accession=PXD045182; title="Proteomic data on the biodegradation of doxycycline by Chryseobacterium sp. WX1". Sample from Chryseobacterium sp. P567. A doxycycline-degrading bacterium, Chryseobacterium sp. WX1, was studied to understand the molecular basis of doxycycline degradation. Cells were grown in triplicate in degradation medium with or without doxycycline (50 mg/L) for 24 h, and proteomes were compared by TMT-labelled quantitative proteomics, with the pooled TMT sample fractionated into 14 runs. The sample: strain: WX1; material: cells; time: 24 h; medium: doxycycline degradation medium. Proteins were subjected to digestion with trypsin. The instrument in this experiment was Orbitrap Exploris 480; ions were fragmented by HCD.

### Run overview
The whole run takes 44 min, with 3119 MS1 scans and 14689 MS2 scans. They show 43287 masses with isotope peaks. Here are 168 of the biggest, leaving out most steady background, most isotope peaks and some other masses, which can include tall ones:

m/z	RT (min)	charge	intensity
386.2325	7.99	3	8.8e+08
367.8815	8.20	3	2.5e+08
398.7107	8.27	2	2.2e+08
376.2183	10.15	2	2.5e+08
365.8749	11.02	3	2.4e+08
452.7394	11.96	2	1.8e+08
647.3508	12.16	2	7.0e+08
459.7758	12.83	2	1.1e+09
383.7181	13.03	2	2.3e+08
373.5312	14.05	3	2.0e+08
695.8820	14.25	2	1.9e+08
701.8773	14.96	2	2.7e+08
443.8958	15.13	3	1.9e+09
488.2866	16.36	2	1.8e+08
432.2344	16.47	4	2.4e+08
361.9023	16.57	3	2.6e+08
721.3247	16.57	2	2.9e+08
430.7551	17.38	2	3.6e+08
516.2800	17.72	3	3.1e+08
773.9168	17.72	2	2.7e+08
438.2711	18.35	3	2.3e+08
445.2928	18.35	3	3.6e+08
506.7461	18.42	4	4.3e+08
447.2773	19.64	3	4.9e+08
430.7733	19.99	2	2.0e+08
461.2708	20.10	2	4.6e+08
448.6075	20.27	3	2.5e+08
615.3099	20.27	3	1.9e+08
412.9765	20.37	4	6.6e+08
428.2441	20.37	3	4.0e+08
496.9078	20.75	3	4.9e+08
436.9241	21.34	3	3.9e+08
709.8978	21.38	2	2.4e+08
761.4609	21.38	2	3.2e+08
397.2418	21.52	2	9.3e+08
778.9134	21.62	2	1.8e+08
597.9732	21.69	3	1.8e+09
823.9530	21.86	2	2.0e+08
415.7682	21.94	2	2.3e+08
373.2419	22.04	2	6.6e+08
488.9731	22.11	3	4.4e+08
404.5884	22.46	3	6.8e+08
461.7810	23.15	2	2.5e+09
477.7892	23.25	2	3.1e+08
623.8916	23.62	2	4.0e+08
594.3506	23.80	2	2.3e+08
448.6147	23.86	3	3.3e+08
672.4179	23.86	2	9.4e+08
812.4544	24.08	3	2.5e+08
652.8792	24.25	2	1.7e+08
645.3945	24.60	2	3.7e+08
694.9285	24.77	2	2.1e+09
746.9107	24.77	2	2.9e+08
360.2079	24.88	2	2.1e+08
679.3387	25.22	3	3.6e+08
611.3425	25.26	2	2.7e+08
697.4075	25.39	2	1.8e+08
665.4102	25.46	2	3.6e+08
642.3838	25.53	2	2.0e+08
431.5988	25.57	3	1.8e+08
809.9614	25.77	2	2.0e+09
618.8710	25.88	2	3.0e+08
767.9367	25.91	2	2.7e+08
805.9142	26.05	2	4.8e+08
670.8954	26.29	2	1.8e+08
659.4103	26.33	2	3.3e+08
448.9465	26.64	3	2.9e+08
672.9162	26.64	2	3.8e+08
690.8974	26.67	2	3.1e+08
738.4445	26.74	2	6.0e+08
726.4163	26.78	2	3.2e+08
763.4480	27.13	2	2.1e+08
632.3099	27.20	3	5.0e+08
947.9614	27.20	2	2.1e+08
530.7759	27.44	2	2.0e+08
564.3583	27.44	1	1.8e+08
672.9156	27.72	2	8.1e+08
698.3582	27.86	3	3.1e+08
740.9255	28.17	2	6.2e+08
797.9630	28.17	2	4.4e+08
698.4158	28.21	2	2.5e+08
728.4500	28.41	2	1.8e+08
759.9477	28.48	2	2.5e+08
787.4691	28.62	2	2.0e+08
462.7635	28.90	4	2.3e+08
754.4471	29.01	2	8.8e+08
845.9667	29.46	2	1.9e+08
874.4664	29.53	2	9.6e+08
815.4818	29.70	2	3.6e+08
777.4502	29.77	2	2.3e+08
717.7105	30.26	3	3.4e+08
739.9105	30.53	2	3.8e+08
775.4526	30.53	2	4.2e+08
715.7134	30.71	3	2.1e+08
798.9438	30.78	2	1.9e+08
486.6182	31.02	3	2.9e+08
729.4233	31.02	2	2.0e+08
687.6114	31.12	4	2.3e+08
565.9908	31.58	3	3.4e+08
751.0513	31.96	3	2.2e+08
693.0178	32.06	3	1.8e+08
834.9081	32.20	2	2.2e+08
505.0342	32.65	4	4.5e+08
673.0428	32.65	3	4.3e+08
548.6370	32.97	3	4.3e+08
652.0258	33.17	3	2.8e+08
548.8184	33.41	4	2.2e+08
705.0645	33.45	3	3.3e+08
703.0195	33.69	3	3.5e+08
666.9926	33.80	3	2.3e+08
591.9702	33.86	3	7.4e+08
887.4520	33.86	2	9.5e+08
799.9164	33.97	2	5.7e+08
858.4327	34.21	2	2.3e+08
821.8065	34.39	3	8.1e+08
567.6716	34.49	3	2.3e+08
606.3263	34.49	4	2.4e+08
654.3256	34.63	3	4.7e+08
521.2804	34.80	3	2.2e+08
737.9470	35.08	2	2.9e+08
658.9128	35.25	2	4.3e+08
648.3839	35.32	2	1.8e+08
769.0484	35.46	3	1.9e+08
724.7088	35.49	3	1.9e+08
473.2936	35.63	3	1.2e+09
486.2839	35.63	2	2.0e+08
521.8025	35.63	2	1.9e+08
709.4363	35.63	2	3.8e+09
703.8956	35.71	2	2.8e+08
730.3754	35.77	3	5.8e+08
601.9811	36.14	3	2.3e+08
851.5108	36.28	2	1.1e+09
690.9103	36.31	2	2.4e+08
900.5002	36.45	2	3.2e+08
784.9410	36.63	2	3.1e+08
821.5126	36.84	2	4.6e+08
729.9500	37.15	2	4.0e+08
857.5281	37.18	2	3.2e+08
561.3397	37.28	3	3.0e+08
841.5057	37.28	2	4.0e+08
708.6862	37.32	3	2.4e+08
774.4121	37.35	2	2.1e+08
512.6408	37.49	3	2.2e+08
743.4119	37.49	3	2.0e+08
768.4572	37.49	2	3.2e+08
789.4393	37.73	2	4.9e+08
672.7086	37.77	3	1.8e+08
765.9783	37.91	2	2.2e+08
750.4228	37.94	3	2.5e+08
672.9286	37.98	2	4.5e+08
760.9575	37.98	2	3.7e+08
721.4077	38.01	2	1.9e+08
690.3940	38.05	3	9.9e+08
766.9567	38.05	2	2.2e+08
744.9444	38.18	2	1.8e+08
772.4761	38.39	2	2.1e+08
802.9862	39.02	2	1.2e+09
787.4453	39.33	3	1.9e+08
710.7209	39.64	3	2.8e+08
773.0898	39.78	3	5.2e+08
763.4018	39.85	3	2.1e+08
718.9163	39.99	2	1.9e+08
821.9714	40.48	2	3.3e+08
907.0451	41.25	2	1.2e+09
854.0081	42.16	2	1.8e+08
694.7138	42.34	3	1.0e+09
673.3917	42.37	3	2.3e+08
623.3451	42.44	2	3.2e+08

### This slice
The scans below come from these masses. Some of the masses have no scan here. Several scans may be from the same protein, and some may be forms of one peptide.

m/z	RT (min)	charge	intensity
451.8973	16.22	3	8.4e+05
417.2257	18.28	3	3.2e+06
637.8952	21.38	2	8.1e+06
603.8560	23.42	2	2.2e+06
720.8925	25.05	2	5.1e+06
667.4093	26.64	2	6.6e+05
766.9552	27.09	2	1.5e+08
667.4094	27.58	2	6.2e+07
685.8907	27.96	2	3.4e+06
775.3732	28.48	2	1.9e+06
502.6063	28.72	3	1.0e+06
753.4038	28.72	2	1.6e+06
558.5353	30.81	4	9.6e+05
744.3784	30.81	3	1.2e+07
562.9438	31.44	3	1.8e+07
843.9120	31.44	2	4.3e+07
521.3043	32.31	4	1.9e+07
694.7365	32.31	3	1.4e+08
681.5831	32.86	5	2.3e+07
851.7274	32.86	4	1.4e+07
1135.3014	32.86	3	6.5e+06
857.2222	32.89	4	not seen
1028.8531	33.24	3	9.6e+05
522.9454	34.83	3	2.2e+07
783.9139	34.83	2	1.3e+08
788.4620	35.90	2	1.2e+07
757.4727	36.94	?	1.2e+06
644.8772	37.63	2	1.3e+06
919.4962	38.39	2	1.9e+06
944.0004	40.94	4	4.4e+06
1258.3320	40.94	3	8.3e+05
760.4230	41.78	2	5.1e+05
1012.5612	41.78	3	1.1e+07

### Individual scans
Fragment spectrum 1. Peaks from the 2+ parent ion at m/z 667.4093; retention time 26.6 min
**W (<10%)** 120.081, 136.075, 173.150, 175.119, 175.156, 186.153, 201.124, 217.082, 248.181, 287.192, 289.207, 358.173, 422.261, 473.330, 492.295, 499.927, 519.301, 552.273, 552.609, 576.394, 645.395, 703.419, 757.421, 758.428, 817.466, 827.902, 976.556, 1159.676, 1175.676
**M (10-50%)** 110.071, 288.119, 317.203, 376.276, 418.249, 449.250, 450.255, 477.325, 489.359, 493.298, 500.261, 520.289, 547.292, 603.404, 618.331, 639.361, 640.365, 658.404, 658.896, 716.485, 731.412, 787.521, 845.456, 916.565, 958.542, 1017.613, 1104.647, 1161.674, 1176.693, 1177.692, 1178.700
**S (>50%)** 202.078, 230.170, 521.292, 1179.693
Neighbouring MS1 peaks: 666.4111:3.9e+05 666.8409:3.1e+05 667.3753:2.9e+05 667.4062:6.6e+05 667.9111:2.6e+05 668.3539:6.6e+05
Proposed sequence: [+229.1629]-STIENALK[+229.1629] (confidence 25%) or [+229.1629]-STEINALK[+229.1629] (confidence 10%)
From: ATP-dependent Clp protease ATP-binding subunit (EG352_15105, A0AAD1DXE3, Chryseobacterium indologenes), if the peptide is right
Annotation for the leading candidate:
m/z 376.276: y1
m/z 489.359: y2
m/z 916.565: y6
m/z 1017.613: y7
m/z 317.203: b1
m/z 418.249: b2
m/z 845.456: b6
m/z 958.542: b7
m/z 289.207: a1
m/z 817.466: a6
m/z 658.404: precursor-H2O²⁺
m/z 658.896: precursor-NH3²⁺
m/z 230.170: intact tag

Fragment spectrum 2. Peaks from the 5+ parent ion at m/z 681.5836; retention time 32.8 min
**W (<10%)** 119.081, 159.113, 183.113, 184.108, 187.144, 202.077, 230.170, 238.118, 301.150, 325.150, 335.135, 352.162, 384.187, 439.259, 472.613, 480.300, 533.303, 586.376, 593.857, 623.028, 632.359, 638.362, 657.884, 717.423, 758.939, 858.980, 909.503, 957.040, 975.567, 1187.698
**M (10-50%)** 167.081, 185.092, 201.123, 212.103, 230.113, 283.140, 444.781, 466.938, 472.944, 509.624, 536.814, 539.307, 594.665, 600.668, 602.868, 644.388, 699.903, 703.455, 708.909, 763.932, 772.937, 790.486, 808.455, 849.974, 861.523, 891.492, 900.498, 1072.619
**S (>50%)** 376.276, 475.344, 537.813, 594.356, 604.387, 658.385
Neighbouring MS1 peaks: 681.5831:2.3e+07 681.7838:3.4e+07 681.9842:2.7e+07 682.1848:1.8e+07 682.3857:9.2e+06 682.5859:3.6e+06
Proposed sequence: [+229.1629]-K[+229.1629]VSDADLQTQATTIVTSNPNASVEVK[+229.1629] (confidence 99%)
From: BON domain-containing protein (EU348_04810, A0A411DJK4, Chryseobacterium indologenes)
Annotation:
m/z 376.276: y1
m/z 475.344: y2
m/z 604.387: y3
m/z 703.455: y4
m/z 790.486: y5
m/z 861.523: y6
m/z 975.567: y7
m/z 1072.619: y8
m/z 536.814: y8²⁺
m/z 444.781: b4²⁺
m/z 480.300: b5²⁺
m/z 537.813: b6²⁺
m/z 1187.698: b7
m/z 594.356: b7²⁺
m/z 658.385: b8²⁺
m/z 708.909: b9²⁺
m/z 772.937: b10²⁺
m/z 808.455: b11²⁺
m/z 858.980: b12²⁺
m/z 909.503: b13²⁺
m/z 586.376: y3-H2O
m/z 699.903: b9-H2O²⁺
m/z 763.932: b10-H2O²⁺
m/z 849.974: b12-H2O²⁺
m/z 900.498: b13-H2O²⁺
m/z 957.040: b14-H2O²⁺
m/z 183.113: int VT-H2O
m/z 184.108: int NP-CO
m/z 201.123: int VT
m/z 212.103: int NP
m/z 230.113: int QT
m/z 283.140: int PNA
m/z 301.150: int TQA
m/z 230.170: intact tag

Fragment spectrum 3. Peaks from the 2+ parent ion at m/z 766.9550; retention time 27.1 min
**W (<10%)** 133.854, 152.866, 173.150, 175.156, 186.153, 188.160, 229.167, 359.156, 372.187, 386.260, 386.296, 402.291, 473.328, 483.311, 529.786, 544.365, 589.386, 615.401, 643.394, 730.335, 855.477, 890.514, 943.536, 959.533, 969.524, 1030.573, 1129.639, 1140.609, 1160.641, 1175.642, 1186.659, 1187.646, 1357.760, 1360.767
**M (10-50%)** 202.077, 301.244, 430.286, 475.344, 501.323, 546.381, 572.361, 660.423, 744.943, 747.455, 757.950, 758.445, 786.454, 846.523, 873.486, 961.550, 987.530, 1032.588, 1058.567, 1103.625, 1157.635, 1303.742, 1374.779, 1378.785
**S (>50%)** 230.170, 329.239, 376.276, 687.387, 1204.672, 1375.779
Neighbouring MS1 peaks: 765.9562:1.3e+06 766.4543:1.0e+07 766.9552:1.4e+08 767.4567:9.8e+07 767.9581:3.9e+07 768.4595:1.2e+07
Proposed sequence: [+229.1629]-VTAADVSNAVK[+229.1629] (confidence 99%)
From: Insulinase family protein (EU348_15440, A0A411DQ42, Chryseobacterium indologenes)
Annotation:
m/z 376.276: y1
m/z 475.344: y2
m/z 546.381: y3
m/z 660.423: y4
m/z 747.455: y5
m/z 846.523: y6
m/z 961.550: y7
m/z 1032.588: y8
m/z 1103.625: y9
m/z 1204.672: y10
m/z 329.239: b1
m/z 430.286: b2
m/z 501.323: b3
m/z 572.361: b4
m/z 687.387: b5
m/z 786.454: b6
m/z 873.486: b7
m/z 987.530: b8
m/z 1058.567: b9
m/z 1157.635: b10
m/z 643.394: y4-NH3
m/z 943.536: y7-H2O
m/z 1186.659: y10-H2O
m/z 1187.646: y10-NH3
m/z 483.311: b3-H2O
m/z 855.477: b7-H2O
m/z 969.524: b8-H2O
m/z 1140.609: b10-NH3
m/z 301.244: a1
m/z 402.291: a2
m/z 473.328: a3
m/z 544.365: a4
m/z 959.533: a8
m/z 1030.573: a9
m/z 1129.639: a10
m/z 757.950: precursor-H2O²⁺
m/z 758.445: precursor-NH3²⁺
m/z 359.156: int TAAD
m/z 372.187: int VSNA
m/z 230.170: intact tag

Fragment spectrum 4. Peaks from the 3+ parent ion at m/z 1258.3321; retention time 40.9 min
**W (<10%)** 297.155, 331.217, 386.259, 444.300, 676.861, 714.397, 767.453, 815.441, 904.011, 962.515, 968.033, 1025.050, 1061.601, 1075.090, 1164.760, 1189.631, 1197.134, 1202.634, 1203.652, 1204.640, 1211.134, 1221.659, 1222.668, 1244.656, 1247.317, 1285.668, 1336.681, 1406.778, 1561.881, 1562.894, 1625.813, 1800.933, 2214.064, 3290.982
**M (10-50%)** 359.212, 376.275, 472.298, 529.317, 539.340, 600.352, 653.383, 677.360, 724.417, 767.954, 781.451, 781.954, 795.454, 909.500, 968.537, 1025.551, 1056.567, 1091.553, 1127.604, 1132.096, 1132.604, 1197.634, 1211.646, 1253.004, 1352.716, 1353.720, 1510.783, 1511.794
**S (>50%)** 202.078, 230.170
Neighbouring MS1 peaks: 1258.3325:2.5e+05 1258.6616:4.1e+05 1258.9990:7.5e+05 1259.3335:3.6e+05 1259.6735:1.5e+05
Proposed sequence: [+229.1629]-EIGANTFELK[+229.1629]PFENVDGTPQAFNAANYK[+229.1629] (confidence 99%)
From: Molecular chaperone GroES (EU348_12715, A0A411DNQ0, Chryseobacterium indologenes)
Annotation:
m/z 376.275: y1
m/z 539.340: y2
m/z 653.383: y3
m/z 724.417: y4
m/z 795.454: y5
m/z 909.500: y6
m/z 1056.567: y7
m/z 1127.604: y8
m/z 1352.716: y10
m/z 676.861: y10²⁺
m/z 1510.783: y12
m/z 1625.813: y13
m/z 359.212: b1
m/z 472.298: b2
m/z 529.317: b3
m/z 600.352: b4
m/z 714.397: b5
m/z 815.441: b6
m/z 962.515: b7
m/z 1091.553: b8
m/z 1204.640: b9
m/z 1561.881: b10
m/z 781.451: b10²⁺
m/z 968.033: b13²⁺
m/z 1025.050: b14²⁺
m/z 1132.096: b16²⁺
m/z 1211.134: b18²⁺
m/z 1202.634: b18-NH3²⁺
m/z 331.217: a1
m/z 444.300: a2
m/z 297.155: int PQA
m/z 230.170: intact tag
m/z 677.360: y10²⁺ isotope
m/z 781.954: b10²⁺ isotope
m/z 968.537: b13²⁺ isotope
m/z 1025.551: b14²⁺ isotope
m/z 1353.720: y10 isotope
m/z 1511.794: y12 isotope
m/z 1562.894: b10 isotope

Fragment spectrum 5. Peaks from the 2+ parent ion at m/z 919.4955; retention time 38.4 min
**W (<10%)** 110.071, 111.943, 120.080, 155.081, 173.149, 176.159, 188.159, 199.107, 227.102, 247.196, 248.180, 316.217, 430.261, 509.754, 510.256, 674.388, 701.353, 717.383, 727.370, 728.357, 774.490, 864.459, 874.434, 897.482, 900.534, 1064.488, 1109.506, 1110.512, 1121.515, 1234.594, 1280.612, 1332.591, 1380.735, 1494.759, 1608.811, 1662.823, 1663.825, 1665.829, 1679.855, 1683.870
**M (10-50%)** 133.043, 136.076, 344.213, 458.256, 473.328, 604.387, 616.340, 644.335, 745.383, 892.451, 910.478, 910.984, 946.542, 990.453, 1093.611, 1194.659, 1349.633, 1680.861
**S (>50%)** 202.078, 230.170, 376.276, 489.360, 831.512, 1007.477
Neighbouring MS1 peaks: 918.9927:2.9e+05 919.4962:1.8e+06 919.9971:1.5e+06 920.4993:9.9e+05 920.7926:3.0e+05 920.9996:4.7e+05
Proposed sequence: [+229.1629]-NNWTFN[+0.9840]GGIDLK[+229.1629] (confidence 99%)
From: TonB-dependent receptor (EU348_22185, A0A411DTJ3, Chryseobacterium indologenes)
Annotation:
m/z 376.276: y1
m/z 489.360: y2
m/z 604.387: y3
m/z 774.490: y5
m/z 831.512: y6
m/z 946.542: y7
m/z 1093.611: y8
m/z 1194.659: y9
m/z 1380.735: y10
m/z 344.213: b1
m/z 458.256: b2
m/z 644.335: b3
m/z 745.383: b4
m/z 892.451: b5
m/z 1007.477: b6
m/z 1121.515: b8
m/z 1234.594: b9
m/z 1349.633: b10
m/z 727.370: b4-H2O
m/z 728.357: b4-NH3
m/z 874.434: b5-H2O
m/z 990.453: b6-NH3
m/z 316.217: a1
m/z 430.261: a2
m/z 616.340: a3
m/z 717.383: a4
m/z 864.459: a5
m/z 910.984: precursor-NH3²⁺
m/z 120.080: imm. F
m/z 230.170: intact tag

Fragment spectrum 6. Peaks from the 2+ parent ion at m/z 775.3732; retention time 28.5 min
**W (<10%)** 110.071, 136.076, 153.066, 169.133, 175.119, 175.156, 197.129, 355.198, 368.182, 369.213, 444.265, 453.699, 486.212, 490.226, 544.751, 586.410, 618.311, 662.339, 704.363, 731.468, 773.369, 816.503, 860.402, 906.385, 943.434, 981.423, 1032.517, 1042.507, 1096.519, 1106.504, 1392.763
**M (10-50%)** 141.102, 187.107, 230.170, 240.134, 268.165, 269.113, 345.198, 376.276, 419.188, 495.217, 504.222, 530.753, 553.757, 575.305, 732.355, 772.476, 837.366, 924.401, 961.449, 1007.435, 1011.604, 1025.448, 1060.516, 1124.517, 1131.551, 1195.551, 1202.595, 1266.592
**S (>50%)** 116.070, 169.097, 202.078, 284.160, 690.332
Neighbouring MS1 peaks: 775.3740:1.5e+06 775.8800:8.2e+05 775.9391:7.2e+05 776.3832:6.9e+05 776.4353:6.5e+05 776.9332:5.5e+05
Proposed sequence: [+229.1629]-DVMDM[+15.9949]STVAAPAP (confidence 99%)
From: BON domain-containing protein (EU348_04810, A0A411DJK4, Chryseobacterium indologenes)
Annotation:
m/z 116.070: y1
m/z 187.107: y2
m/z 284.160: y3
m/z 355.198: y4
m/z 345.198: b1
m/z 444.265: b2
m/z 575.305: b3
m/z 690.332: b4
m/z 837.366: b5
m/z 924.401: b6
m/z 1025.448: b7
m/z 1124.517: b8
m/z 1195.551: b9
m/z 1266.592: b10
m/z 169.097: y2-H2O
m/z 773.369: b5-CH4SO
m/z 860.402: b6-CH4SO
m/z 906.385: b6-H2O
m/z 961.449: b7-CH4SO
m/z 1007.435: b7-H2O
m/z 1060.516: b8-CH4SO
m/z 1131.551: b9-CH4SO
m/z 1202.595: b10-CH4SO
m/z 662.339: a4
m/z 1096.519: a8
m/z 240.134: int AAP
m/z 230.170: intact tag

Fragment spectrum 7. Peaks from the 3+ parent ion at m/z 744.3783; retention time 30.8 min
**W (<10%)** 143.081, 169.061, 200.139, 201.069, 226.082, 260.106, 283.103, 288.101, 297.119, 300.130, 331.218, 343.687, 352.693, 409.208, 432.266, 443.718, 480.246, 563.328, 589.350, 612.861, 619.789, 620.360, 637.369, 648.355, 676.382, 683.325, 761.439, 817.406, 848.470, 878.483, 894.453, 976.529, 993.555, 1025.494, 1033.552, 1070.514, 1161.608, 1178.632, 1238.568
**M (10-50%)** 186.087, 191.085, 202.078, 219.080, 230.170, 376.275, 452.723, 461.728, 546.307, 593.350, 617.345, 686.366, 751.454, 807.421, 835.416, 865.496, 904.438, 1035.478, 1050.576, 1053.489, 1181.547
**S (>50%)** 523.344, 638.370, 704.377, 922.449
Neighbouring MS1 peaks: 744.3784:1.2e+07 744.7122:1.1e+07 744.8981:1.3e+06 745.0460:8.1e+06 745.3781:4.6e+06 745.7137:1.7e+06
Proposed sequence: [+229.1629]-TTNASMSMQGQNIDFK[+229.1629] (confidence 99%)
From: Insulinase family protein (EU348_15440, A0A411DQ42, Chryseobacterium indologenes)
Annotation:
m/z 376.275: y1
m/z 523.344: y2
m/z 638.370: y3
m/z 751.454: y4
m/z 865.496: y5
m/z 993.555: y6
m/z 1050.576: y7
m/z 1178.632: y8
m/z 331.218: b1
m/z 432.266: b2
m/z 546.307: b3
m/z 617.345: b4
m/z 704.377: b5
m/z 835.416: b6
m/z 922.449: b7
m/z 1053.489: b8
m/z 1181.547: b9
m/z 1238.568: b10
m/z 620.360: y3-H2O
m/z 848.470: y5-NH3
m/z 976.529: y6-NH3
m/z 1033.552: y7-NH3
m/z 1161.608: y8-NH3
m/z 686.366: b5-H2O
m/z 817.406: b6-H2O
m/z 904.438: b7-H2O
m/z 1035.478: b8-H2O
m/z 589.350: a4
m/z 676.382: a5
m/z 807.421: a6
m/z 894.453: a7
m/z 1025.494: a8
m/z 186.087: int NA
m/z 191.085: int SM-CO
m/z 201.069: int SM-H2O
m/z 219.080: int SM
m/z 260.106: int MQ
m/z 300.130: int GQN
m/z 230.170: intact tag

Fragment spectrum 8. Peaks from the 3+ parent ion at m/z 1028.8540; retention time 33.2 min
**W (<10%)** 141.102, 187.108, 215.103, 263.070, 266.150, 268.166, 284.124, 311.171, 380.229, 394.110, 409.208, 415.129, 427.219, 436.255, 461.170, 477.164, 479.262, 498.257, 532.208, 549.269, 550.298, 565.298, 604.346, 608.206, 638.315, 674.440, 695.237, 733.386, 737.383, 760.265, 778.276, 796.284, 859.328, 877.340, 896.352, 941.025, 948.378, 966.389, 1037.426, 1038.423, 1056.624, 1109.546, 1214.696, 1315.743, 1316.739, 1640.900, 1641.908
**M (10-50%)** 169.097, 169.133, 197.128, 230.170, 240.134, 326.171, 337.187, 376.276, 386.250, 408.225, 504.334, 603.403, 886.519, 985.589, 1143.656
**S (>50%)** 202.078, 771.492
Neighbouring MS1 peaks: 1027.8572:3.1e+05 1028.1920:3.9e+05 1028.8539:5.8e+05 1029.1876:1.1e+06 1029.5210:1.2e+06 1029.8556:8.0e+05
Proposed sequence: DVMDM[+15.9949]STVAAPAPAAPVETASAVDPAVQK[+229.1629] (confidence 55%) or DVM[+15.9949]DMSTVAAPAPAAPVETASAVDPAVQK[+229.1629] (confidence 40%)
From: BON domain-containing protein (EU348_04810, A0A411DJK4, Chryseobacterium indologenes)
Annotation for the leading candidate:
m/z 376.276: y1
m/z 504.334: y2
m/z 603.403: y3
m/z 674.440: y4
m/z 771.492: y5
m/z 386.250: y5²⁺
m/z 886.519: y6
m/z 985.589: y7
m/z 1056.624: y8
m/z 1143.656: y9
m/z 1214.696: y10
m/z 1315.743: y11
m/z 1640.900: y14
m/z 215.103: b2
m/z 461.170: b4
m/z 608.206: b5
m/z 695.237: b6
m/z 796.284: b7
m/z 966.389: b9
m/z 1037.426: b10
m/z 778.276: b7-H2O
m/z 877.340: b8-H2O
m/z 948.378: b9-H2O
m/z 187.108: a2
m/z 141.102: int AP-CO
m/z 169.097: int AP
m/z 169.133: int PV-CO
m/z 197.128: int PV
m/z 240.134: int AAP
m/z 263.070: int DM[+15.9949]
m/z 266.150: int PAP
m/z 268.166: int APV
m/z 284.124: int DPA
m/z 311.171: int AAPA
m/z 326.171: int PVE
m/z 337.187: int APAP
m/z 394.110: int MDM[+15.9949]
m/z 408.225: int PAPAA
m/z 427.219: int PVET
m/z 436.255: int PAAPV
m/z 498.257: int PVETA
m/z 565.298: int PAAPVE
m/z 230.170: intact tag
m/z 1038.423: b10 isotope
m/z 1641.908: y14 isotope

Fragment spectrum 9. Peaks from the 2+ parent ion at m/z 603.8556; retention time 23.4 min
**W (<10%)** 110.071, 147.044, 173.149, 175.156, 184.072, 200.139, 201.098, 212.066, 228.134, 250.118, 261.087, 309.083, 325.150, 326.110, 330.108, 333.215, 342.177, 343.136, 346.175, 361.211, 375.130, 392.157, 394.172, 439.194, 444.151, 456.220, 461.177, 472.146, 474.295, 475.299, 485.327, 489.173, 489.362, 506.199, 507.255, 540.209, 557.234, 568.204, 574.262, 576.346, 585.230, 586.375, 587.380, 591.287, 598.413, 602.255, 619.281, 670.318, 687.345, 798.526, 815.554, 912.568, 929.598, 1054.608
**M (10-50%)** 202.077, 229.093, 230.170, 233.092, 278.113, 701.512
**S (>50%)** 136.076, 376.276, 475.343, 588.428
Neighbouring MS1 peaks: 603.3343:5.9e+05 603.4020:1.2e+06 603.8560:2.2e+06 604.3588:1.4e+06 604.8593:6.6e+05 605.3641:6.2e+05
Proposed sequence: YNNNLIVK[+229.1629] (confidence 99%)
From: BON domain-containing protein (EU348_04810, A0A411DJK4, Chryseobacterium indologenes)
Annotation:
m/z 376.276: y1
m/z 475.343: y2
m/z 588.428: y3
m/z 701.512: y4
m/z 815.554: y5
m/z 929.598: y6
m/z 278.113: b2
m/z 392.157: b3
m/z 506.199: b4
m/z 619.281: b5
m/z 798.526: y5-NH3
m/z 912.568: y6-NH3
m/z 261.087: b2-NH3
m/z 375.130: b3-NH3
m/z 489.173: b4-NH3
m/z 602.255: b5-NH3
m/z 250.118: a2
m/z 591.287: a5
m/z 200.139: int NL-CO
m/z 201.098: int NN-CO
m/z 228.134: int NL
m/z 229.093: int NN
m/z 342.177: int NNL
m/z 343.136: int NNN
m/z 456.220: int NNNL
m/z 136.076: imm. Y
m/z 230.170: intact tag

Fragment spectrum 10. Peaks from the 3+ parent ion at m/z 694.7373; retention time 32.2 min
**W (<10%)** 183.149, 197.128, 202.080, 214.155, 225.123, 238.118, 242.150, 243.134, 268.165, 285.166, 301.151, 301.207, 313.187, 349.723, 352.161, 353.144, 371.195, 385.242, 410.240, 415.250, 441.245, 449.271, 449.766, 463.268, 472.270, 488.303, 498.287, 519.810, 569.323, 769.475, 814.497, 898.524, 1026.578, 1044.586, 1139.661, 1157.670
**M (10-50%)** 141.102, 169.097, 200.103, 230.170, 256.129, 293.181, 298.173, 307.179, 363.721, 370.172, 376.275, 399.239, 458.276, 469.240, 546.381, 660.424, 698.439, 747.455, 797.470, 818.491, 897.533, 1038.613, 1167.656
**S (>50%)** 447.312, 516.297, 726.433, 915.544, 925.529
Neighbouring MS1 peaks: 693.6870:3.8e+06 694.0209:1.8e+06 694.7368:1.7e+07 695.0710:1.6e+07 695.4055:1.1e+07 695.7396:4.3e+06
Proposed sequence: [+229.1629]-ANTPITPLEPASNVAK[+229.1629] as its M+1 isotope (confidence 99%)
From: Insulinase family protein (EU348_15440, A0A411DQ42, Chryseobacterium indologenes)
Annotation:
m/z 376.275: y1
m/z 447.312: y2
m/z 546.381: y3
m/z 660.424: y4
m/z 747.455: y5
m/z 818.491: y6
m/z 915.544: y7
m/z 458.276: y7²⁺
m/z 1044.586: y8
m/z 1157.670: y9
m/z 301.207: b1
m/z 415.250: b2
m/z 516.297: b3
m/z 726.433: b5
m/z 897.533: y7-H2O
m/z 898.524: y7-NH3
m/z 449.271: y7-H2O²⁺
m/z 449.766: y7-NH3²⁺
m/z 1026.578: y8-H2O
m/z 1139.661: y9-H2O
m/z 498.287: b3-H2O
m/z 488.303: a3
m/z 698.439: a5
m/z 141.102: int PA-CO
m/z 169.097: int PA
m/z 225.123: int LE-H2O
m/z 238.118: int PAS-H2O
m/z 243.134: int LE
m/z 256.129: int PAS
m/z 301.151: int SNV
m/z 370.172: int PASN
m/z 469.240: int PASNV
m/z 230.170: intact tag

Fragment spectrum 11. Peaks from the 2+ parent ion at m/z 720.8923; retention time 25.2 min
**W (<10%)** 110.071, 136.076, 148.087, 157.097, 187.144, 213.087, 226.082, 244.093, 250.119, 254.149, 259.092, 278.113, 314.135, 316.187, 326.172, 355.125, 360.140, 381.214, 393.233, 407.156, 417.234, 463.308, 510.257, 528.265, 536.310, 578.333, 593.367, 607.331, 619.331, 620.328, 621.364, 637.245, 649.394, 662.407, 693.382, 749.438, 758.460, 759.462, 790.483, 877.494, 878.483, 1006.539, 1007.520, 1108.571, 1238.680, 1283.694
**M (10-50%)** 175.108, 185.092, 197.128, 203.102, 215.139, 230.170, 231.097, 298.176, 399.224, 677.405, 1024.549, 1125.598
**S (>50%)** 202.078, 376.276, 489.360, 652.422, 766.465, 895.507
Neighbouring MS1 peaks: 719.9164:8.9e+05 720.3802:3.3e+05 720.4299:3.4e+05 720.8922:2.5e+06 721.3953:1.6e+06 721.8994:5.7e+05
Proposed sequence: TTLTEENYLK[+229.1629] (confidence 99%)
From: Transcriptional regulator MntR (EU348_11175, A0A411DMW8, Chryseobacterium indologenes)
Annotation:
m/z 376.276: y1
m/z 489.360: y2
m/z 652.422: y3
m/z 766.465: y4
m/z 895.507: y5
m/z 1024.549: y6
m/z 1125.598: y7
m/z 1238.680: y8
m/z 203.102: b2
m/z 316.187: b3
m/z 417.234: b4
m/z 749.438: y4-NH3
m/z 877.494: y5-H2O
m/z 878.483: y5-NH3
m/z 1006.539: y6-H2O
m/z 1007.520: y6-NH3
m/z 1108.571: y7-NH3
m/z 185.092: b2-H2O
m/z 298.176: b3-H2O
m/z 399.224: b4-H2O
m/z 528.265: b5-H2O
m/z 175.108: a2
m/z 187.144: int TL-CO
m/z 197.128: int TL-H2O
m/z 213.087: int TE-H2O
m/z 215.139: int TL
m/z 226.082: int EN-H2O
m/z 231.097: int TE
m/z 244.093: int EN
m/z 250.119: int NY-CO
m/z 259.092: int EE
m/z 278.113: int NY
m/z 360.140: int TEE
m/z 407.156: int ENY
m/z 136.076: imm. Y
m/z 230.170: intact tag

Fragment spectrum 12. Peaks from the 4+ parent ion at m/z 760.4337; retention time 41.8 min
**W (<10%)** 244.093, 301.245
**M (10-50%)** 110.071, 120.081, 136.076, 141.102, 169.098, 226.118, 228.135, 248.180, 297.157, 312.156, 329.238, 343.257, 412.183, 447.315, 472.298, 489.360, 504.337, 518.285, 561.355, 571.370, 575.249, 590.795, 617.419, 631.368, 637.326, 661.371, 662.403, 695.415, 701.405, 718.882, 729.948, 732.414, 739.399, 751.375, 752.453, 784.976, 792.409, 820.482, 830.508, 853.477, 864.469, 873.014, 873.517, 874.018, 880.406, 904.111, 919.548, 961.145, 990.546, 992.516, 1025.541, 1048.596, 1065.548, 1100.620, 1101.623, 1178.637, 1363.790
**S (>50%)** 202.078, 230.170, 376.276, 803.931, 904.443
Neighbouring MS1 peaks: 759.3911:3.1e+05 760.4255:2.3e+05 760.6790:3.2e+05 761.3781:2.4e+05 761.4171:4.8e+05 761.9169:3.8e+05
Proposed sequence: [+229.1629]-EFMNELNAISTVK[+229.1629]PEELANAK[+229.1629] as its M+3 isotope (confidence 70%) or [+229.1629]-EFMNELN[+0.9840]AISTVK[+229.1629]PEELANAK[+229.1629] as its M+2 isotope (confidence 10%)
From: a variant or close relative of Insulinase family protein (EU348_15440, A0A411DQ42, Chryseobacterium indologenes), if the peptide is right
Annotation for the leading candidate:
m/z 376.276: y1
m/z 447.315: y2
m/z 561.355: y3
m/z 1100.620: y8
m/z 873.014: y12²⁺
m/z 637.326: b3
m/z 751.375: b4
m/z 880.406: b5
m/z 820.482: y11-H2O²⁺
m/z 120.081: imm. F
m/z 230.170: intact tag
m/z 873.517: y12²⁺ isotope
m/z 874.018: y12²⁺ 2nd isotope
m/z 1101.623: y8 isotope

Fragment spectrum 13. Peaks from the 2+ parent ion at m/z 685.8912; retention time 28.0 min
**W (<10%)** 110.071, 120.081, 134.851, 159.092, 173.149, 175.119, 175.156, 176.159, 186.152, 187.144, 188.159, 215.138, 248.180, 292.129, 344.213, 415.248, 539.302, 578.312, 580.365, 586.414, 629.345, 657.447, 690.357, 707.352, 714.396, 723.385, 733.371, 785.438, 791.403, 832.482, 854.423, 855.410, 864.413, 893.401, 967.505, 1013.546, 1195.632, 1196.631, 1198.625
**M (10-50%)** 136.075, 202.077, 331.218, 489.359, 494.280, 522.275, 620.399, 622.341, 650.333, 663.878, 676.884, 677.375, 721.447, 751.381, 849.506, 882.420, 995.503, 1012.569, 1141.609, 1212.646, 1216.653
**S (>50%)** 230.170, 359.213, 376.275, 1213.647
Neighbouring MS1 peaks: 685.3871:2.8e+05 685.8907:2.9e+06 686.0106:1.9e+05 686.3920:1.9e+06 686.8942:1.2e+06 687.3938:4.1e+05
Proposed sequence: [+229.1629]-EYQTMLK[+229.1629] (confidence 99%)
From: ATP-dependent Clp protease ATP-binding subunit (EG352_15105, A0AAD1DXE3, Chryseobacterium indologenes)
Annotation:
m/z 376.275: y1
m/z 489.359: y2
m/z 620.399: y3
m/z 721.447: y4
m/z 849.506: y5
m/z 1012.569: y6
m/z 359.213: b1
m/z 522.275: b2
m/z 650.333: b3
m/z 751.381: b4
m/z 882.420: b5
m/z 995.503: b6
m/z 832.482: y5-NH3
m/z 733.371: b4-H2O
m/z 864.413: b5-H2O
m/z 331.218: a1
m/z 494.280: a2
m/z 622.341: a3
m/z 723.385: a4
m/z 854.423: a5
m/z 967.505: a6
m/z 676.884: precursor-H2O²⁺
m/z 677.375: precursor-NH3²⁺
m/z 292.129: int YQ
m/z 136.075: imm. Y
m/z 230.170: intact tag

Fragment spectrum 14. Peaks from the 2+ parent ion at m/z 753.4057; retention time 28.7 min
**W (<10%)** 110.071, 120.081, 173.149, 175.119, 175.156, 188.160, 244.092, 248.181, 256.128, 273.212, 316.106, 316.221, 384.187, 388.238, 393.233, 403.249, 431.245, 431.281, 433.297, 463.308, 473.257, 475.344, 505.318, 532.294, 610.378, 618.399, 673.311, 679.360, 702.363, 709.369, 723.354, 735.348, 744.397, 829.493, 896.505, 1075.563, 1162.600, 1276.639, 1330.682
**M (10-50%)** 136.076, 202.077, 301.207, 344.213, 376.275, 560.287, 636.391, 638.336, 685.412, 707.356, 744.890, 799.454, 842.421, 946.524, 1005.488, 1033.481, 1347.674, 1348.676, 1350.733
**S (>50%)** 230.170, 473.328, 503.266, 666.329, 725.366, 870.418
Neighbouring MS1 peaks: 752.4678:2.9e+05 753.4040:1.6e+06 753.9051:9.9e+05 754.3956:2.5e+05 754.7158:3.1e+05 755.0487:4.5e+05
Proposed sequence: [+229.1629]-NSEFYYPK[+229.1629] (confidence 99%)
From: DUF4919 domain-containing protein (EU348_01325, A0A411DHL5, Chryseobacterium indologenes)
Annotation:
m/z 376.275: y1
m/z 473.328: y2
m/z 636.391: y3
m/z 799.454: y4
m/z 946.524: y5
m/z 1075.563: y6
m/z 1162.600: y7
m/z 344.213: b1
m/z 431.245: b2
m/z 560.287: b3
m/z 707.356: b4
m/z 870.418: b5
m/z 1033.481: b6
m/z 316.221: a1
m/z 403.249: a2
m/z 532.294: a3
m/z 679.360: a4
m/z 842.421: a5
m/z 1005.488: a6
m/z 744.397: precursor-H2O²⁺
m/z 744.890: precursor-NH3²⁺
m/z 120.081: imm. F
m/z 136.076: imm. Y
m/z 230.170: intact tag

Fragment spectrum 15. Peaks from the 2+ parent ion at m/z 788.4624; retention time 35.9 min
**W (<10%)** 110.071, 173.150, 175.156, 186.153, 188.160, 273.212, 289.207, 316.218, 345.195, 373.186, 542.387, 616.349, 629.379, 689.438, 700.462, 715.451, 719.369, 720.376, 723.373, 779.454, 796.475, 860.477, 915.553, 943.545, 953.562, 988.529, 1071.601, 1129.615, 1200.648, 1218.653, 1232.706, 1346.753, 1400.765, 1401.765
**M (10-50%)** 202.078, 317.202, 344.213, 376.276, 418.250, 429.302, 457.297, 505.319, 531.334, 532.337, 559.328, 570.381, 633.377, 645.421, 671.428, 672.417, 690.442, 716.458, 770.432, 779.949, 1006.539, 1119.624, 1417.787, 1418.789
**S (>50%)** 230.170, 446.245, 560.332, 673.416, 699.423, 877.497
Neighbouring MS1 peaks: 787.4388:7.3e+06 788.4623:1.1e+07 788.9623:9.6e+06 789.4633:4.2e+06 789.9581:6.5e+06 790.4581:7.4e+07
Proposed sequence: [+229.1629]-NILEPFQEK[+229.1629] (confidence 99%)
From: DNA recombination protein RmuC (EU348_12435, A0A411DNS2, Chryseobacterium indologenes)
Annotation:
m/z 376.276: y1
m/z 505.319: y2
m/z 633.377: y3
m/z 877.497: y5
m/z 1006.539: y6
m/z 1119.624: y7
m/z 1232.706: y8
m/z 344.213: b1
m/z 457.297: b2
m/z 570.381: b3
m/z 699.423: b4
m/z 796.475: b5
m/z 943.545: b6
m/z 1071.601: b7
m/z 1200.648: b8
m/z 616.349: y3-NH3
m/z 860.477: y5-NH3
m/z 988.529: y6-H2O
m/z 316.218: a1
m/z 429.302: a2
m/z 542.387: a3
m/z 671.428: a4
m/z 915.553: a6
m/z 779.454: precursor-H2O²⁺
m/z 779.949: precursor-NH3²⁺
m/z 373.186: int PFQ
m/z 230.170: intact tag

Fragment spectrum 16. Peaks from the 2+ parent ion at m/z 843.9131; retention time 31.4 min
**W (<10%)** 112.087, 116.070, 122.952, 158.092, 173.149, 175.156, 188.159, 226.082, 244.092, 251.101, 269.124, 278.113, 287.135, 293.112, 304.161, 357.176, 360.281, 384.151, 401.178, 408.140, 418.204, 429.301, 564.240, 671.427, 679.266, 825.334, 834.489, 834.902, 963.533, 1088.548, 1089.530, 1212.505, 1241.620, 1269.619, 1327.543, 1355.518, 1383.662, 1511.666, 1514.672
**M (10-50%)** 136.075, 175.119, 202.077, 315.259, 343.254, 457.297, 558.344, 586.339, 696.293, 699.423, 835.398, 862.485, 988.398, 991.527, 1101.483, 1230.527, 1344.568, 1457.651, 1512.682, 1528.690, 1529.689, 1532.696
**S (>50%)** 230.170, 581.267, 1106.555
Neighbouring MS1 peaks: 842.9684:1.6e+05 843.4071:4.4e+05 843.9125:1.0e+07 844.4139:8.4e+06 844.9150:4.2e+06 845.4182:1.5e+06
Proposed sequence: [+229.1629]-INELYEDYNER (confidence 99%)
From: Thioredoxin family protein (EU348_06035, A0A411DK74, Chryseobacterium indologenes)
Annotation:
m/z 175.119: y1
m/z 304.161: y2
m/z 418.204: y3
m/z 581.267: y4
m/z 696.293: y5
m/z 825.334: y6
m/z 988.398: y7
m/z 1101.483: y8
m/z 1230.527: y9
m/z 1344.568: y10
m/z 343.254: b1
m/z 457.297: b2
m/z 586.339: b3
m/z 699.423: b4
m/z 862.485: b5
m/z 991.527: b6
m/z 1106.555: b7
m/z 1269.619: b8
m/z 1383.662: b9
m/z 158.092: y1-NH3
m/z 287.135: y2-NH3
m/z 401.178: y3-NH3
m/z 564.240: y4-NH3
m/z 679.266: y5-NH3
m/z 1212.505: y9-H2O
m/z 1327.543: y10-NH3
m/z 1088.548: b7-H2O
m/z 1089.530: b7-NH3
m/z 315.259: a1
m/z 429.301: a2
m/z 558.344: a3
m/z 671.427: a4
m/z 834.489: a5
m/z 963.533: a6
m/z 1241.620: a8
m/z 834.902: precursor-H2O²⁺
m/z 835.398: precursor-NH3²⁺
m/z 226.082: int NE-H2O
m/z 244.092: int NE
m/z 278.113: int YN
m/z 293.112: int YE
m/z 357.176: int NEL
m/z 408.140: int YED
m/z 112.087: imm. R-NH3
m/z 136.075: imm. Y
m/z 230.170: intact tag

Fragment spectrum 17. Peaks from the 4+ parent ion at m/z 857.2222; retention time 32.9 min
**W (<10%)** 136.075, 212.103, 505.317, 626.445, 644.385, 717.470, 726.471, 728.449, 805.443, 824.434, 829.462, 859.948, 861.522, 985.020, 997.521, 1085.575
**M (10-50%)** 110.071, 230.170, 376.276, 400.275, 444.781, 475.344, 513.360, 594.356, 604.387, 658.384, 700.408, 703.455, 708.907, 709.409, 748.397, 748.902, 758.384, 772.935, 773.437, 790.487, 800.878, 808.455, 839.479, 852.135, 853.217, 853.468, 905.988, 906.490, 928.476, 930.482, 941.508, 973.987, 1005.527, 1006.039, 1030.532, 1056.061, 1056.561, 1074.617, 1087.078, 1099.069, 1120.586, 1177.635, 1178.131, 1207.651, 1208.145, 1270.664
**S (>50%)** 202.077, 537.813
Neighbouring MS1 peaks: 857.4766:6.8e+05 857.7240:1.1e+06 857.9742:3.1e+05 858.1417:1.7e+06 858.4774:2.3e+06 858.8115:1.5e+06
Proposed sequence: not identified

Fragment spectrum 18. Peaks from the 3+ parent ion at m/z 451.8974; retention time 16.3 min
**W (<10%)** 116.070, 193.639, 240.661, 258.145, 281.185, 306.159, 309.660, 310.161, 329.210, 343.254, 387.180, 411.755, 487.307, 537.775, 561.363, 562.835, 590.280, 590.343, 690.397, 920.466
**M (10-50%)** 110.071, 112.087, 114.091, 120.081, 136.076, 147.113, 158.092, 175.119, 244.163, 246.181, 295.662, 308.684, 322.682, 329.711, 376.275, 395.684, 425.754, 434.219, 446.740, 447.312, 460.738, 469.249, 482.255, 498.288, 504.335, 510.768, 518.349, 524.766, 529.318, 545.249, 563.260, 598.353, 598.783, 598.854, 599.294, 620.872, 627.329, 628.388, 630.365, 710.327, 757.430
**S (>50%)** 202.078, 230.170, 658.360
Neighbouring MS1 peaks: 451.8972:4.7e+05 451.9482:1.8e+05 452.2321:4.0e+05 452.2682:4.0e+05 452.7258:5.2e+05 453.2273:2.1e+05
Proposed sequence: [+229.1629]-REEFEQMR (confidence 99%)
From: ATP-dependent Clp protease ATP-binding subunit (EG352_15105, A0AAD1DXE3, Chryseobacterium indologenes)
Annotation:
m/z 175.119: y1
m/z 306.159: y2
m/z 434.219: y3
m/z 563.260: y4
m/z 710.327: y5
m/z 193.639: b1²⁺
m/z 322.682: b3²⁺
m/z 920.466: b5
m/z 460.738: b5²⁺
m/z 524.766: b6²⁺
m/z 158.092: y1-NH3
m/z 545.249: y4-H2O
m/z 498.288: b2-NH3
m/z 627.329: b3-NH3
m/z 112.087: imm. R-NH3
m/z 120.081: imm. F
m/z 230.170: intact tag

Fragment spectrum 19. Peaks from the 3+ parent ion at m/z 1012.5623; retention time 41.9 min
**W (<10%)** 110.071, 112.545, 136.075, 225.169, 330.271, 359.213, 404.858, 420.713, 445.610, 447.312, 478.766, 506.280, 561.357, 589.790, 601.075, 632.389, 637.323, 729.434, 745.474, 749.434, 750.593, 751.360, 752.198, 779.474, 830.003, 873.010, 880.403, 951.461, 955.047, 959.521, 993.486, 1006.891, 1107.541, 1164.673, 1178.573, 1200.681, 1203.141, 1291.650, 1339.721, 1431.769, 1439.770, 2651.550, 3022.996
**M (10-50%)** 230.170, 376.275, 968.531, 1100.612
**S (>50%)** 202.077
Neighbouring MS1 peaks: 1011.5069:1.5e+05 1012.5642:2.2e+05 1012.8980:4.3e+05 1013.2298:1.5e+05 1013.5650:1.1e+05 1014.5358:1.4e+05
Proposed sequence: [+229.1629]-EFMNELNAISTVK[+229.1629]PEELANAK[+229.1629] (confidence 99%)
From: a variant or close relative of Insulinase family protein (EU348_15440, A0A411DQ42, Chryseobacterium indologenes)
Annotation:
m/z 376.275: y1
m/z 447.312: y2
m/z 561.357: y3
m/z 632.389: y4
m/z 745.474: y5
m/z 1100.612: y8
m/z 729.434: y9²⁺
m/z 873.010: y12²⁺
m/z 359.213: b1
m/z 506.280: b2
m/z 637.323: b3
m/z 751.360: b4
m/z 880.403: b5
m/z 993.486: b6
m/z 1107.541: b7
m/z 1178.573: b8
m/z 1291.650: b9
m/z 968.531: b13²⁺
m/z 959.521: b13-H2O²⁺
m/z 1006.891: precursor-NH3³⁺
m/z 230.170: intact tag

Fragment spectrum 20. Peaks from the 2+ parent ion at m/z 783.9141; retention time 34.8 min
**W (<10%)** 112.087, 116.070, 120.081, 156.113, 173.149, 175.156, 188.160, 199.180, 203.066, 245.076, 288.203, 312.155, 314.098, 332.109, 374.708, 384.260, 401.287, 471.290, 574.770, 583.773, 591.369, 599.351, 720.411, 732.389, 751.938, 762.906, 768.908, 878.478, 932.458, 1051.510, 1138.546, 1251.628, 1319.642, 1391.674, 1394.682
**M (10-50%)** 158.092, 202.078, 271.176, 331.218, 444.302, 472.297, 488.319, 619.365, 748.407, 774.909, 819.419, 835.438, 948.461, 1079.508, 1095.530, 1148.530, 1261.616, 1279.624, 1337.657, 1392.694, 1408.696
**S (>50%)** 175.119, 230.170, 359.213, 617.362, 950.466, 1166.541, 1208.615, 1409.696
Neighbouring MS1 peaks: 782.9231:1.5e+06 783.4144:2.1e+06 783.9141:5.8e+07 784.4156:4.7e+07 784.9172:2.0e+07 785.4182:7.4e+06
Proposed sequence: [+229.1629]-ELFESDESLIR (confidence 99%)
From: ATP-dependent Clp protease ATP-binding subunit (EG352_15105, A0AAD1DXE3, Chryseobacterium indologenes)
Annotation:
m/z 175.119: y1
m/z 288.203: y2
m/z 401.287: y3
m/z 488.319: y4
m/z 617.362: y5
m/z 732.389: y6
m/z 819.419: y7
m/z 948.461: y8
m/z 1095.530: y9
m/z 1208.615: y10
m/z 359.213: b1
m/z 472.297: b2
m/z 619.365: b3
m/z 748.407: b4
m/z 835.438: b5
m/z 950.466: b6
m/z 1079.508: b7
m/z 1166.541: b8
m/z 1279.624: b9
m/z 158.092: y1-NH3
m/z 271.176: y2-NH3
m/z 384.260: y3-NH3
m/z 471.290: y4-NH3
m/z 599.351: y5-H2O
m/z 932.458: b6-H2O
m/z 1148.530: b8-H2O
m/z 1261.616: b9-H2O
m/z 331.218: a1
m/z 444.302: a2
m/z 591.369: a3
m/z 720.411: a4
m/z 1051.510: a7
m/z 1138.546: a8
m/z 1251.628: a9
m/z 774.909: precursor-H2O²⁺
m/z 203.066: int SD
m/z 245.076: int DE
m/z 314.098: int ESD-H2O
m/z 332.109: int ESD
m/z 112.087: imm. R-NH3
m/z 120.081: imm. F
m/z 230.170: intact tag

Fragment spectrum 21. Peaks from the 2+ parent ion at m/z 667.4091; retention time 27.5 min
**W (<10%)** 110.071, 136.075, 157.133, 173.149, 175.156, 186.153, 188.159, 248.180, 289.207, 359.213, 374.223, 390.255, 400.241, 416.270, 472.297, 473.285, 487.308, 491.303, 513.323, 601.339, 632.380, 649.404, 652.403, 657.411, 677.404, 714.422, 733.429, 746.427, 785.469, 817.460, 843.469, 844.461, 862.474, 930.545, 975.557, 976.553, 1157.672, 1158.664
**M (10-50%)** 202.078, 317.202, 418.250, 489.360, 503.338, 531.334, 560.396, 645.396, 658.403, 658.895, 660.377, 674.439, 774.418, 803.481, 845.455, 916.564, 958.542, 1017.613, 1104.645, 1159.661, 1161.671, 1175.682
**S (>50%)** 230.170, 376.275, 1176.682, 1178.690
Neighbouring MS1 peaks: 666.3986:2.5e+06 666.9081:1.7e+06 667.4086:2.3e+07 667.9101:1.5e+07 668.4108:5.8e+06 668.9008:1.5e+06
Proposed sequence: [+229.1629]-STIENALK[+229.1629] (confidence 98%)
From: ATP-dependent Clp protease ATP-binding subunit (EG352_15105, A0AAD1DXE3, Chryseobacterium indologenes)
Annotation:
m/z 376.275: y1
m/z 489.360: y2
m/z 560.396: y3
m/z 674.439: y4
m/z 803.481: y5
m/z 916.564: y6
m/z 1017.613: y7
m/z 317.202: b1
m/z 418.250: b2
m/z 531.334: b3
m/z 660.377: b4
m/z 774.418: b5
m/z 845.455: b6
m/z 958.542: b7
m/z 657.411: y4-NH3
m/z 785.469: y5-H2O
m/z 400.241: b2-H2O
m/z 513.323: b3-H2O
m/z 289.207: a1
m/z 390.255: a2
m/z 503.338: a3
m/z 632.380: a4
m/z 746.427: a5
m/z 817.460: a6
m/z 930.545: a7
m/z 658.403: precursor-H2O²⁺
m/z 658.895: precursor-NH3²⁺
m/z 230.170: intact tag

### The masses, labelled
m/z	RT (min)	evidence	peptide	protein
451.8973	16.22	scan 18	[+229.1629]-REEFEQMR	ATP-dependent Clp protease ATP-binding subunit (A0AAD1DXE3)
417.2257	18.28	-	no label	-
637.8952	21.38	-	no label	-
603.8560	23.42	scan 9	YNNNLIVK[+229.1629]	BON domain-containing protein (A0A411DJK4)
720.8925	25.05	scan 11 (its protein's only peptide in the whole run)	TTLTEENYLK[+229.1629]	Transcriptional regulator MntR (A0A411DMW8) (rests on one peptide)
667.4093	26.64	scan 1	[+229.1629]-STIENALK[+229.1629] (only a guess)	ATP-dependent Clp protease ATP-binding subunit (A0AAD1DXE3), if the peptide is right
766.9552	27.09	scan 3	[+229.1629]-VTAADVSNAVK[+229.1629]	Insulinase family protein (A0A411DQ42)
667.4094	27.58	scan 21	[+229.1629]-STIENALK[+229.1629]	ATP-dependent Clp protease ATP-binding subunit (A0AAD1DXE3)
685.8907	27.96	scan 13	[+229.1629]-EYQTMLK[+229.1629]	ATP-dependent Clp protease ATP-binding subunit (A0AAD1DXE3)
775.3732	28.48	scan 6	[+229.1629]-DVMDM[+15.9949]STVAAPAP	BON domain-containing protein (A0A411DJK4)
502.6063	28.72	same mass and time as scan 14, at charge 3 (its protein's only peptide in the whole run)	[+229.1629]-NSEFYYPK[+229.1629]	DUF4919 domain-containing protein (A0A411DHL5) (rests on one peptide)
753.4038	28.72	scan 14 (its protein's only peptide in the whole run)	[+229.1629]-NSEFYYPK[+229.1629]	DUF4919 domain-containing protein (A0A411DHL5) (rests on one peptide)
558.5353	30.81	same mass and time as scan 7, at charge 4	[+229.1629]-TTNASMSMQGQNIDFK[+229.1629]	Insulinase family protein (A0A411DQ42)
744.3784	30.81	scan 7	[+229.1629]-TTNASMSMQGQNIDFK[+229.1629]	Insulinase family protein (A0A411DQ42)
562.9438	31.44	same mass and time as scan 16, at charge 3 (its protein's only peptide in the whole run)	[+229.1629]-INELYEDYNER	Thioredoxin family protein (A0A411DK74) (rests on one peptide)
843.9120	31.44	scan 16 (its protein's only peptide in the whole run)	[+229.1629]-INELYEDYNER	Thioredoxin family protein (A0A411DK74) (rests on one peptide)
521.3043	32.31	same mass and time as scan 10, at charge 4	[+229.1629]-ANTPITPLEPASNVAK[+229.1629] as its M+1 isotope	Insulinase family protein (A0A411DQ42)
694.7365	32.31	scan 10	[+229.1629]-ANTPITPLEPASNVAK[+229.1629] as its M+1 isotope	Insulinase family protein (A0A411DQ42)
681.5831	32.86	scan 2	[+229.1629]-K[+229.1629]VSDADLQTQATTIVTSNPNASVEVK[+229.1629]	BON domain-containing protein (A0A411DJK4)
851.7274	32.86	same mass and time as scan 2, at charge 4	[+229.1629]-K[+229.1629]VSDADLQTQATTIVTSNPNASVEVK[+229.1629]	BON domain-containing protein (A0A411DJK4)
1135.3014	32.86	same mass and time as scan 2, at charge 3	[+229.1629]-K[+229.1629]VSDADLQTQATTIVTSNPNASVEVK[+229.1629]	BON domain-containing protein (A0A411DJK4)
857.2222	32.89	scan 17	no label	-
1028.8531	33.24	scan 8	DVMDM[+15.9949]STVAAPAPAAPVETASAVDPAVQK[+229.1629] (site uncertain)	BON domain-containing protein (A0A411DJK4)
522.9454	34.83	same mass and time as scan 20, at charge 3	[+229.1629]-ELFESDESLIR	ATP-dependent Clp protease ATP-binding subunit (A0AAD1DXE3)
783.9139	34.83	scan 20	[+229.1629]-ELFESDESLIR	ATP-dependent Clp protease ATP-binding subunit (A0AAD1DXE3)
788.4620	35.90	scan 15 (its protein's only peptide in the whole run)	[+229.1629]-NILEPFQEK[+229.1629]	DNA recombination protein RmuC (A0A411DNS2) (rests on one peptide)
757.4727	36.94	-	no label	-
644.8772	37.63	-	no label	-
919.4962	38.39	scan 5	[+229.1629]-NNWTFN[+0.9840]GGIDLK[+229.1629]	TonB-dependent receptor (A0A411DTJ3)
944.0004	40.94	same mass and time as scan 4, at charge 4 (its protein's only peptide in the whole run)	[+229.1629]-EIGANTFELK[+229.1629]PFENVDGTPQAFNAANYK[+229.1629]	Molecular chaperone GroES (A0A411DNQ0) (rests on one peptide)
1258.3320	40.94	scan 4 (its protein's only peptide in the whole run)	[+229.1629]-EIGANTFELK[+229.1629]PFENVDGTPQAFNAANYK[+229.1629]	Molecular chaperone GroES (A0A411DNQ0) (rests on one peptide)
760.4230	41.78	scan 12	[+229.1629]-EFMNELNAISTVK[+229.1629]PEELANAK[+229.1629] as its M+3 isotope (uncertain)	a variant or close relative of Insulinase family protein (A0A411DQ42), if the peptide is right
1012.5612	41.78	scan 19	[+229.1629]-EFMNELNAISTVK[+229.1629]PEELANAK[+229.1629]	a variant or close relative of Insulinase family protein (A0A411DQ42)

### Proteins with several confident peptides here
- Scans 2, 6, 8 and 9: 4 peptides of BON domain-containing protein (EU348_04810, A0A411DJK4, Chryseobacterium indologenes). These scans cover residues 24-49, 80-108 and 155-162 of its 162 residues.
- Scans 3, 7, 10 and 19: 4 peptides of Insulinase family protein (EU348_15440, A0A411DQ42, Chryseobacterium indologenes) or of its close relatives. Scan 12 may belong here too.
- Scans 13, 18, 20 and 21: 4 peptides of ATP-dependent Clp protease ATP-binding subunit (EG352_15105, A0AAD1DXE3, Chryseobacterium indologenes). These scans cover residues 139-145, 162-169, 583-593 and 711-718 of its 845 residues. Scan 1 may belong here too.